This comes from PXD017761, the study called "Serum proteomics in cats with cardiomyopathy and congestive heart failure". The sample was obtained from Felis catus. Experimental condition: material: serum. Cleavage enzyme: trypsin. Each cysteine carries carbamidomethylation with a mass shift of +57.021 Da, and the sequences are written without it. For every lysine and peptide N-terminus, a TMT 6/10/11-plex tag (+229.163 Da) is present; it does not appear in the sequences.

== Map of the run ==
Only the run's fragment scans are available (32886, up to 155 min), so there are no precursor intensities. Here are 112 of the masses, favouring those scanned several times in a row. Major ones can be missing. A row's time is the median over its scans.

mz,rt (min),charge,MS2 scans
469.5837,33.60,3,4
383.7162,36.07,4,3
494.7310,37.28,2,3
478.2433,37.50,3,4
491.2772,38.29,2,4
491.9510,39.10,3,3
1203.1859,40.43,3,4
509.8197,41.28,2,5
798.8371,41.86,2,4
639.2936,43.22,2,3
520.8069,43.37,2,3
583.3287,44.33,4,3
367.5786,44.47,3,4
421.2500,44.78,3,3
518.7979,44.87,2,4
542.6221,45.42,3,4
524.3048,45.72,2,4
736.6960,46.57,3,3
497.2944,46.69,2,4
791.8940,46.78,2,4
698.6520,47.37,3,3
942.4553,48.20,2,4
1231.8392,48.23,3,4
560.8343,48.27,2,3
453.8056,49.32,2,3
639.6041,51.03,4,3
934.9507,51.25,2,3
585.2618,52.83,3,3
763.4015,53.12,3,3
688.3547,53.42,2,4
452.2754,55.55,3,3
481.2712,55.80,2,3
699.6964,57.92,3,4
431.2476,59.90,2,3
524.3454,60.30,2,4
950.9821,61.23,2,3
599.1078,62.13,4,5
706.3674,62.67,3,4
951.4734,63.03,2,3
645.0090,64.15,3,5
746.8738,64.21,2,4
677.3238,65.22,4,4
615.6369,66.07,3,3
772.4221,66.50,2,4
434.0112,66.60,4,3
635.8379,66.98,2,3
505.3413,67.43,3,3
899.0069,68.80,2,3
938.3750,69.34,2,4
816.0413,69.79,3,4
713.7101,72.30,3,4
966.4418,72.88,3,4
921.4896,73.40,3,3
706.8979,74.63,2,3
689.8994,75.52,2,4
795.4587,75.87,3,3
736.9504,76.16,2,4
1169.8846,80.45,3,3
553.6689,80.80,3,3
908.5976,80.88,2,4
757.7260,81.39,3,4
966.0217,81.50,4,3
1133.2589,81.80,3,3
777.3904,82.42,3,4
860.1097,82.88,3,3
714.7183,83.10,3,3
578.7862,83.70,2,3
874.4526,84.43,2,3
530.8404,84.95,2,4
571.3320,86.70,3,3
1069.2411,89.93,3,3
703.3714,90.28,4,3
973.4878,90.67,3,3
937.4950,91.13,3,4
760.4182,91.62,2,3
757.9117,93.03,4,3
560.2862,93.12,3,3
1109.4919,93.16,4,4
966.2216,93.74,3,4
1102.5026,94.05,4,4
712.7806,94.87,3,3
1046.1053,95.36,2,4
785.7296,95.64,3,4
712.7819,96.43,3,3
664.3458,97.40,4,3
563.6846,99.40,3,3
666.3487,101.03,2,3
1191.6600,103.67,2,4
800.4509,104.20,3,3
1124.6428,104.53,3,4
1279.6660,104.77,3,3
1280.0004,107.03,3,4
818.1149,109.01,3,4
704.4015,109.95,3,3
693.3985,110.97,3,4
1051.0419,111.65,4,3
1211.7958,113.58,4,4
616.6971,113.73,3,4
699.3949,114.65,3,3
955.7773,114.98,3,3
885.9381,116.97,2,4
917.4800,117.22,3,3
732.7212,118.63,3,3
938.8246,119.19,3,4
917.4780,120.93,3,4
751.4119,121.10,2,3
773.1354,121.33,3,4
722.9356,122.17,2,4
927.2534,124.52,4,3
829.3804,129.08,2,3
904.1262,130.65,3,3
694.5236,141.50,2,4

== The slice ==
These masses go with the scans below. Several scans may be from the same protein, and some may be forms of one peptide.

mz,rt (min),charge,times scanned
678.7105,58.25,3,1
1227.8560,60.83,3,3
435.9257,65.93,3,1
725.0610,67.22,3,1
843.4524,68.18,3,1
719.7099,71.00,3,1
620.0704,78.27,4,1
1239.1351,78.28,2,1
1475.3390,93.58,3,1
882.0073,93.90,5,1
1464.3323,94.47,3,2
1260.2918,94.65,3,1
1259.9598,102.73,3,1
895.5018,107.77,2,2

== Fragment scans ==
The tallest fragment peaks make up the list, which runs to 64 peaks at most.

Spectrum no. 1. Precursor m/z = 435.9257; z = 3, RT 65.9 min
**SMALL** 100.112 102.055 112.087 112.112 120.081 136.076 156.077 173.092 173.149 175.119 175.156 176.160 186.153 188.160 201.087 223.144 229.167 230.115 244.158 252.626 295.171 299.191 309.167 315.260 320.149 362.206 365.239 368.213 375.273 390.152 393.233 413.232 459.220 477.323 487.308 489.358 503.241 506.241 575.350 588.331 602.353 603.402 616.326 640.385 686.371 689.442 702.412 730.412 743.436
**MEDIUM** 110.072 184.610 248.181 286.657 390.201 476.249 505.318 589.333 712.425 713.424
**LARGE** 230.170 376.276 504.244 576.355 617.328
Peak identities: imm(E) at 102.055, int AE-28 at 173.092, int AE at 201.087, tag ion at 230.170, y2-18^2 at 244.158, a1 at 362.206, y1 at 376.276, b1 at 390.201, a2 at 476.249, y2-18 at 487.308, b2 at 504.244, y2 at 505.318, y3 at 576.355, a3 at 589.333, b3 at 617.328, y4 at 689.442, b4 at 730.412
Plausible peptides:
1. CNLLAEK: 0.99

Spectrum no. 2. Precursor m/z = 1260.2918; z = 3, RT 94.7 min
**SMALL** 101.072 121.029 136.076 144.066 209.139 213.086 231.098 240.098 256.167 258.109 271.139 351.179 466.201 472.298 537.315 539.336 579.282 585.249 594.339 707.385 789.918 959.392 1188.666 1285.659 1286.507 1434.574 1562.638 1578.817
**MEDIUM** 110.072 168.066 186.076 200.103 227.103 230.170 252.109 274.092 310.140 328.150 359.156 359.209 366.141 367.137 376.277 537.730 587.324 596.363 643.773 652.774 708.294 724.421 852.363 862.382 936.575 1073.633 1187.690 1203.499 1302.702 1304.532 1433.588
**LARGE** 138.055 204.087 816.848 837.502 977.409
Peak identities: imm(Q) at 101.072, imm(H) at 110.072, imm(Y) at 136.076, int QA at 200.103, int DP at 213.086, int PE at 227.103, tag ion at 230.170, int ET at 231.098, int EQ-18 at 240.098, int NH at 252.109, int AAL at 256.167, int EQ at 258.109, int QAA at 271.139, int PET-18 at 310.140, int PET at 328.150, int NHV at 351.179, int TEQ at 359.156, b1 at 359.209, int N[Deamidated]NH at 367.137, y1 at 376.277, int N[Deamidated]NHV at 466.201, b2 at 472.298, y7^2 at 537.315, y2 at 539.336, int PETEQ at 585.249, b3 at 587.324, y8^2 at 594.339, y3 at 596.363, y4-17 at 707.385, y4 at 724.421, y11^2 at 789.918, y5 at 837.502, b5 at 862.382, y6 at 936.575, b6-18 at 959.392, b6 at 977.409, y7 at 1073.633, y8 at 1187.690, b8 at 1203.499, y9-17 at 1285.659, y9 at 1302.702, b9 at 1304.532, b10 at 1433.588, y11 at 1578.817
Plausible peptides:
1. ELDCDDPETEQAALVAVDYIN[Deamidated]NHVLQGYK: 0.75
2. ELDCDDPETEQAALVAVDYINN[Deamidated]HVLQGYK: 0.25

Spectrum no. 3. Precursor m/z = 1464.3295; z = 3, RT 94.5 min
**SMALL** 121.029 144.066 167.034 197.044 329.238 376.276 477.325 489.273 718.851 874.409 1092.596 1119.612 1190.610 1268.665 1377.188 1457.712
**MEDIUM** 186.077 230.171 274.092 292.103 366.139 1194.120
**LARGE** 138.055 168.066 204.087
Peak identities: ox HexNAc fragment at 138.055, ox HexNAc fragment at 144.066, ox HexNAc-2H2O at 168.066, ox HexNAc-H2O at 186.077, ox HexNAc at 204.087, tag ion at 230.171, ox NeuAc-H2O at 274.092, ox NeuAc at 292.103, b1 at 329.238, ox HexHexNAc at 366.139, y1 at 376.276, y2 at 477.325, b2 at 489.273, b5 at 874.409, Y0^2 at 1092.596, b9 at 1268.665, Y4^2 at 1457.712
Plausible peptides:
1. VCPQCPLLAPLN[Glycan:HexNAc4Hex5NeuAc2]DTK isolated at M+2: 0.90

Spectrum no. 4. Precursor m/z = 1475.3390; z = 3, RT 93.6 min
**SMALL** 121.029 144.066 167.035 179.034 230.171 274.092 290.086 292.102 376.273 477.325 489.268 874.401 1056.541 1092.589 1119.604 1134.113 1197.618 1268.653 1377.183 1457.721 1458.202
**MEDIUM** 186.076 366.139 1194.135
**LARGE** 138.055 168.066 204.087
Peak identities: ox HexNAc fragment at 138.055, ox HexNAc fragment at 144.066, ox HexNAc-2H2O at 168.066, ox HexNAc-H2O at 186.076, ox HexNAc at 204.087, ox NeuAc-H2O at 274.092, ox NeuAc at 292.102, ox HexHexNAc at 366.139, y1 at 376.273, y2 at 477.325, b2 at 489.268, b5 at 874.401, Y0^2 at 1092.589, Y1^2 at 1194.135, b8 at 1197.618, b9 at 1268.653, Y4^2 at 1457.721
Plausible peptides:
1. VCPQCPLLAPLN[Glycan:HexNAc4Hex7NeuAc1]DTK isolated at M+2: 0.90

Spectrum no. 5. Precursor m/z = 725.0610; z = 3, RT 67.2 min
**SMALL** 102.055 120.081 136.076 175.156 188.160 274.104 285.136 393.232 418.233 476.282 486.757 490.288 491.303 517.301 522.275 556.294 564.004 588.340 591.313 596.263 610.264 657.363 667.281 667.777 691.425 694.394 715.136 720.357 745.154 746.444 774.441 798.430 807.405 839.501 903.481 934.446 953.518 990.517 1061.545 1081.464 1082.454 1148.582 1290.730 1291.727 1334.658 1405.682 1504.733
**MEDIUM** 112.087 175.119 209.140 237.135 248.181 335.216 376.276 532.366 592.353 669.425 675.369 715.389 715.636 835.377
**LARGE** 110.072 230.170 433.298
Peak identities: imm(E) at 102.055, imm(H) at 110.072, int VH-28 at 209.140, tag ion at 230.170, int VH at 237.135, int SGE at 274.104, y4^2 at 335.216, y1 at 376.276, b2 at 418.233, y2 at 433.298, y7-17^2 at 476.282, b3 at 517.301, y3 at 532.366, b4 at 588.340, b5-18 at 657.363, y4 at 669.425, b5 at 675.369, a6 at 746.444, b6 at 774.441, b7 at 903.481, b8 at 990.517, b9 at 1061.545, b10 at 1148.582, b12 at 1334.658, b13 at 1405.682
Plausible peptides:
1. MGVASVESASGEAVHVGK: 0.99

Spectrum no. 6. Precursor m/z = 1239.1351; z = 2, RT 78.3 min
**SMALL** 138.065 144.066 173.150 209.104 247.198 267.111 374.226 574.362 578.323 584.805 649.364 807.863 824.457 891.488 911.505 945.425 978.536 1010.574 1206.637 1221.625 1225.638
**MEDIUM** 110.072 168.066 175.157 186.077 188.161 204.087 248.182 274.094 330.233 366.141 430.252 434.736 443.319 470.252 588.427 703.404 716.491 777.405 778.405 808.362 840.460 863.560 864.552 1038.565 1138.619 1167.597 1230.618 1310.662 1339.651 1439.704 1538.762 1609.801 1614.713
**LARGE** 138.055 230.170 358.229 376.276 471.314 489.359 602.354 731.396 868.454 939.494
Peak identities: imm(H) at 110.072, int HA at 209.104, tag ion at 230.170, int EH at 267.111, a1 at 330.233, b1 at 358.229, y1 at 376.276, a2 at 443.319, b2 at 471.314, y2 at 489.359, a3 at 574.362, y3 at 588.427, b3 at 602.354, a4 at 703.404, y4 at 716.491, b4 at 731.396, b12^2 at 807.863, a5 at 840.460, y5 at 863.560, b5 at 868.454, b6 at 939.494, b14^2 at 945.425, b7 at 1038.565, y7 at 1138.619, b8 at 1167.597, precursor-17^2 at 1230.618, y9 at 1310.662, b10 at 1339.651, y10 at 1439.704, y11 at 1538.762, y12 at 1609.801, b12 at 1614.713
Plausible peptides:
1. QLMEHAVEGDCDFQVLK: 0.99

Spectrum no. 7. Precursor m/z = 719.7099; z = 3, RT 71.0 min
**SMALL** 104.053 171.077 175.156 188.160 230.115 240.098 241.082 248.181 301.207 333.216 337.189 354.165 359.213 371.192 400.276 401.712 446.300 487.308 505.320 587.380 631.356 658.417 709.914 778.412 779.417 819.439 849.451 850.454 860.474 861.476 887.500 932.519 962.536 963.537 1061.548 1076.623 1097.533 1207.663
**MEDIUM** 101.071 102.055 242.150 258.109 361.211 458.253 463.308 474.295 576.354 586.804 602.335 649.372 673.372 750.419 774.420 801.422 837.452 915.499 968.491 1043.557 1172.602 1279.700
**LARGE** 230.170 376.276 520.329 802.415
Peak identities: no assignments
Plausible peptides: unidentified

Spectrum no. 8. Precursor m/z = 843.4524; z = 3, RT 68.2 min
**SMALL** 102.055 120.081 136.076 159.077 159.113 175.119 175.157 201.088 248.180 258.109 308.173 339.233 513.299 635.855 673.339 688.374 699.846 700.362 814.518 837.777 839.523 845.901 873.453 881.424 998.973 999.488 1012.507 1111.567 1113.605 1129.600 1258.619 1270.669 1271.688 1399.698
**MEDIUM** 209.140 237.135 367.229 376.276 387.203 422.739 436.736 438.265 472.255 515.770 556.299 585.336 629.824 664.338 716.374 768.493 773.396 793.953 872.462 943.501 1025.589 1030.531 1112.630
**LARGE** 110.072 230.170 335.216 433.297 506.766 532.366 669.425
Against scan 5, the neutral mass is about 355.17 Da heavier. Shared peaks include scan 5's y1, y2, y3, y4 and y4^2. Shifted by that mass: that scan's b2 to 773.396 (b5 here), b3 to 872.462 (b6 here), b4 to 943.501 (b7 here), b5 to 1030.531 (b8 here), b6 to 1129.600 (b9 here).
Peak identities: imm(E) at 102.055, imm(H) at 110.072, imm(F) at 120.081, int AS at 159.077, int EA at 201.088, int VH-28 at 209.140, tag ion at 230.170, int VH at 237.135, int GEA at 258.109, int AVH at 308.173, y4^2 at 335.216, a1 at 339.233, b1 at 367.229, y1 at 376.276, b5^2 at 387.203, y2 at 433.297, b6^2 at 436.736, b2 at 438.265, b7^2 at 472.255, b8-18^2 at 506.766, y8^2 at 513.299, b8^2 at 515.770, y3 at 532.366, b9-18^2 at 556.299, b3 at 585.336, b10^2 at 629.824, y11^2 at 635.855, b11-18^2 at 664.338, y4 at 669.425, b11^2 at 673.339, b12-18^2 at 699.846, y12^2 at 700.362, b4 at 716.374, y5 at 768.493, b5 at 773.396, precursor-17^3 at 837.777, y6 at 839.523, b6 at 872.462, b7 at 943.501, y8 at 1025.589, b8 at 1030.531, y9 at 1112.630, b9 at 1129.600
Plausible peptides:
1. HAFMGVASVESASGEAVHVGK: 0.99

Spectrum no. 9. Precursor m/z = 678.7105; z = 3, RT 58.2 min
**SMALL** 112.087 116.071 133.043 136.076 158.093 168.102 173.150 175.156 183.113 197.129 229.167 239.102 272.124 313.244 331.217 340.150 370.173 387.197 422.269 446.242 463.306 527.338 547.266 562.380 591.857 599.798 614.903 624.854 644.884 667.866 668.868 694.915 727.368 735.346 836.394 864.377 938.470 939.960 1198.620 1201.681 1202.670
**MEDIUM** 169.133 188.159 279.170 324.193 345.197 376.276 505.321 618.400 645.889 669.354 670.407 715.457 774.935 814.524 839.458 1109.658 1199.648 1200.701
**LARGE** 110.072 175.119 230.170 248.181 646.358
Peak identities: imm(R-17) at 112.087, imm(Y) at 136.076, y1-17 at 158.093, y1 at 175.119, tag ion at 230.170, b1 at 331.217, y3-17 at 370.173, y3 at 387.197, y11^2 at 599.798, y7 at 727.368
Plausible peptides:
1. TIIYLNSNRPSGVPDR isolated at M+3: 0.30
2. TIIYLNSN[Deamidated]RPSGVPDR isolated at M+2: 0.15
3. TIIYLN[Deamidated]SNRPSGVPDR isolated at M+2: 0.10
4. none of these: 0.45

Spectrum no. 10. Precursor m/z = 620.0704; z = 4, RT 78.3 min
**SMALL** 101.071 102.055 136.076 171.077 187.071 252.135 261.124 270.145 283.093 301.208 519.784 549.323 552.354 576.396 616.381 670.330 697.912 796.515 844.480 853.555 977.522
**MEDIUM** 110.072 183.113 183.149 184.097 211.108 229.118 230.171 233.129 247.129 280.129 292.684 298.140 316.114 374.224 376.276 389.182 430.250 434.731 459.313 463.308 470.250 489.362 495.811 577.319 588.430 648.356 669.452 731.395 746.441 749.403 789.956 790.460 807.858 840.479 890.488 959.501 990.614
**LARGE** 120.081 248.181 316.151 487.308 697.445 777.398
The same neutral mass as scan 6, at another charge and at about the same time. Recurring here: that scan's b4, b12^2, y1, y2 and y3.
Peak identities: imm(Q) at 101.071, imm(E) at 102.055, imm(H) at 110.072, imm(F) at 120.081, tag ion at 230.171, y1 at 376.276, b5^2 at 434.731, b6^2 at 470.250, y2 at 489.362, b7^2 at 519.784, y3 at 588.430, b10^2 at 670.330, b4 at 731.395, b12^2 at 807.858
Plausible peptides:
1. QLMEHAVEGDCDFQVLK: 0.99

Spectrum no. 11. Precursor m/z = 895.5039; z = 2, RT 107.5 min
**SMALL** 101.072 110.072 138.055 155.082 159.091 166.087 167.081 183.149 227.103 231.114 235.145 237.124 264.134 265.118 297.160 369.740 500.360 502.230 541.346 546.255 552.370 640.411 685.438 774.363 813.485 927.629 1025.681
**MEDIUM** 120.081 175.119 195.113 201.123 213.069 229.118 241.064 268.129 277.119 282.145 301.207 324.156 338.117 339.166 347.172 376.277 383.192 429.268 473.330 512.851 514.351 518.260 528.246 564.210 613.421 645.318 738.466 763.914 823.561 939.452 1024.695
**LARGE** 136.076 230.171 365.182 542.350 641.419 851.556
Peak identities: imm(Q) at 101.072, imm(F) at 120.081, imm(Y) at 136.076, y1 at 166.087, int PP at 195.113, int VE-28 at 201.123, int VE at 229.118, tag ion at 230.171, int TY-28 at 237.124, int PPS-18 at 264.134, int TY at 265.118, y2-18 at 277.119, int PPS at 282.145, b1 at 301.207, int PPST at 383.192, b2 at 429.268, a3 at 514.351, b3 at 542.350, int PPSTY at 546.255, a4 at 613.421, b4 at 641.419, b5 at 738.466, a6 at 823.561, b6 at 851.556, y8 at 939.452
Plausible peptides:
1. AQLVPLPPSTYVEF: 0.99

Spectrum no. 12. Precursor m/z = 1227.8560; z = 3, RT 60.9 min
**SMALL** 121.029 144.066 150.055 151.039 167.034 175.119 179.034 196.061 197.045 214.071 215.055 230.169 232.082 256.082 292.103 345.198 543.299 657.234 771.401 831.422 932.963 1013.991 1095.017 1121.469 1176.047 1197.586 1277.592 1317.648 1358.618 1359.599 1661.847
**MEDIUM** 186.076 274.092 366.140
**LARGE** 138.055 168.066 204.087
Peak identities: ox HexNAc fragment at 138.055, ox HexNAc fragment at 144.066, ox HexNAc-2H2O at 168.066, y1 at 175.119, ox HexNAc-H2O at 186.076, ox HexNAc at 204.087, tag ion at 230.169, b1 at 345.198, ox HexHexNAc at 366.140, b3 at 543.299, Y1^2 at 831.422, Y2^2 at 932.963, Y3^2 at 1013.991, Y4^2 at 1095.017, Y5^2 at 1176.047, Y1 at 1661.847
Plausible peptides:
1. DPTPVANCTVR with an N-glycan of about 2223 Da, composition not settled: 0.90

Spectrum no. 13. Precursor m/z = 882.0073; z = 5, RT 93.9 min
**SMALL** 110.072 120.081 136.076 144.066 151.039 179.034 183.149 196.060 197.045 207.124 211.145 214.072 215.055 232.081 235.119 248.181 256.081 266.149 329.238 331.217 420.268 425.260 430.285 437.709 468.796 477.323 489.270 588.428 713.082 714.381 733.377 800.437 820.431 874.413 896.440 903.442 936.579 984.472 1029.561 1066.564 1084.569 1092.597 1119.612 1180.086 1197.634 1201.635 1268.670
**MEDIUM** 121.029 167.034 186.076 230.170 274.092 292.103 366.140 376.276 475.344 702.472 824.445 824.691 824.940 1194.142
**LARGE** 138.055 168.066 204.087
Peak identities: ox HexNAc fragment at 138.055, ox HexNAc fragment at 144.066, ox HexNAc-2H2O at 168.066, int PL-28 at 183.149, ox HexNAc-H2O at 186.076, ox HexNAc at 204.087, int PL at 211.145, tag ion at 230.170, ox NeuAc-H2O at 274.092, ox NeuAc at 292.103, b1 at 329.238, ox HexHexNAc at 366.140, y1 at 376.276, y2 at 477.323, b2 at 489.270, b4 at 714.381, b5 at 874.413, Y0^2 at 1092.597, Y1^2 at 1194.142, b8 at 1197.634, b9 at 1268.670
Plausible peptides:
1. VCPQCPLLAPLNDTK carrying about 2222 Da of N-glycan of unsettled composition: 0.90

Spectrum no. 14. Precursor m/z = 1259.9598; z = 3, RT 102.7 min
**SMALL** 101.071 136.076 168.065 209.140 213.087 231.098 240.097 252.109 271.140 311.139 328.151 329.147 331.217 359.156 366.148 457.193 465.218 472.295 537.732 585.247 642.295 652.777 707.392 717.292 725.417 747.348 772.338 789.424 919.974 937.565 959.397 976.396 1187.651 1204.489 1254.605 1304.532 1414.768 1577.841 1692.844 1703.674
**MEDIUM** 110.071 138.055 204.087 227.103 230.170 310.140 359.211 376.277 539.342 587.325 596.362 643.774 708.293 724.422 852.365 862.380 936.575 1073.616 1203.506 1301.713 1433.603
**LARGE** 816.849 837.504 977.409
Peak identities: imm(Q) at 101.071, imm(H) at 110.071, imm(Y) at 136.076, int DP at 213.087, int PE at 227.103, tag ion at 230.170, int ET at 231.098, int NH at 252.109, int QAA at 271.140, int PET-18 at 310.140, int PET at 328.151, int EQA at 329.147, a1 at 331.217, int TEQ at 359.156, b1 at 359.211, y1 at 376.277, int PETE at 457.193, int NNHV at 465.218, b2 at 472.295, y2 at 539.342, b3 at 587.325, y3 at 596.362, y4-17 at 707.392, y4 at 724.422, b4 at 747.348, y11^2 at 789.424, y5 at 837.504, b5 at 862.380, y6 at 936.575, b6-18 at 959.397, b6 at 977.409, y7 at 1073.616, y8 at 1187.651, b8 at 1203.506, y9 at 1301.713, b9 at 1304.532, b10 at 1433.603, y11 at 1577.841
Plausible peptides:
1. ELDCDDPETEQAALVAVDYINNHVLQGYK: 0.99

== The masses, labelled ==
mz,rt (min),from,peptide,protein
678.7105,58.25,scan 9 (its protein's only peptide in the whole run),TIIYLNSNRPSGVPDR isolated at M+3 (only a guess),"Ig lambda variable (A0A291NH71), if the peptide is right (rests on one peptide)"
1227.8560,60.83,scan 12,DPTPVANCTVR carrying about 2223 Da of N-glycan of unsettled composition,AHSG
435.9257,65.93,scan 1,CNLLAEK,AHSG
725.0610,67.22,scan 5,MGVASVESASGEAVHVGK,AHSG
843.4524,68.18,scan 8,HAFMGVASVESASGEAVHVGK,AHSG
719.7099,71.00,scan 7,unknown,-
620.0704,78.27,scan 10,QLMEHAVEGDCDFQVLK,AHSG
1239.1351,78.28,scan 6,QLMEHAVEGDCDFQVLK,AHSG
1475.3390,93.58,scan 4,VCPQCPLLAPLN[Glycan:HexNAc4Hex7NeuAc1]DTK isolated at M+2,AHSG
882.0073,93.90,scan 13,VCPQCPLLAPLNDTK plus an N-glycan near 2222 Da; its composition is open,AHSG
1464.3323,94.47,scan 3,VCPQCPLLAPLN[Glycan:HexNAc4Hex5NeuAc2]DTK isolated at M+2,AHSG
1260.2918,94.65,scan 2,ELDCDDPETEQAALVAVDYIN[Deamidated]NHVLQGYK (site uncertain),AHSG
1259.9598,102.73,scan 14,ELDCDDPETEQAALVAVDYINNHVLQGYK,AHSG
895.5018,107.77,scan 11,AQLVPLPPSTYVEF,AHSG

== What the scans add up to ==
- Scans 1, 2, 3, 4, 5, 6, 8, 10, 11, 12, 13 and 14: 8 peptides of Alpha-2-HS-glycoprotein (AHSG, A0ABI7YYG7). These scans cover residues 29-57, 93-120, 145-159, 188-201, 219-225 and 312-332 of its 361 residues.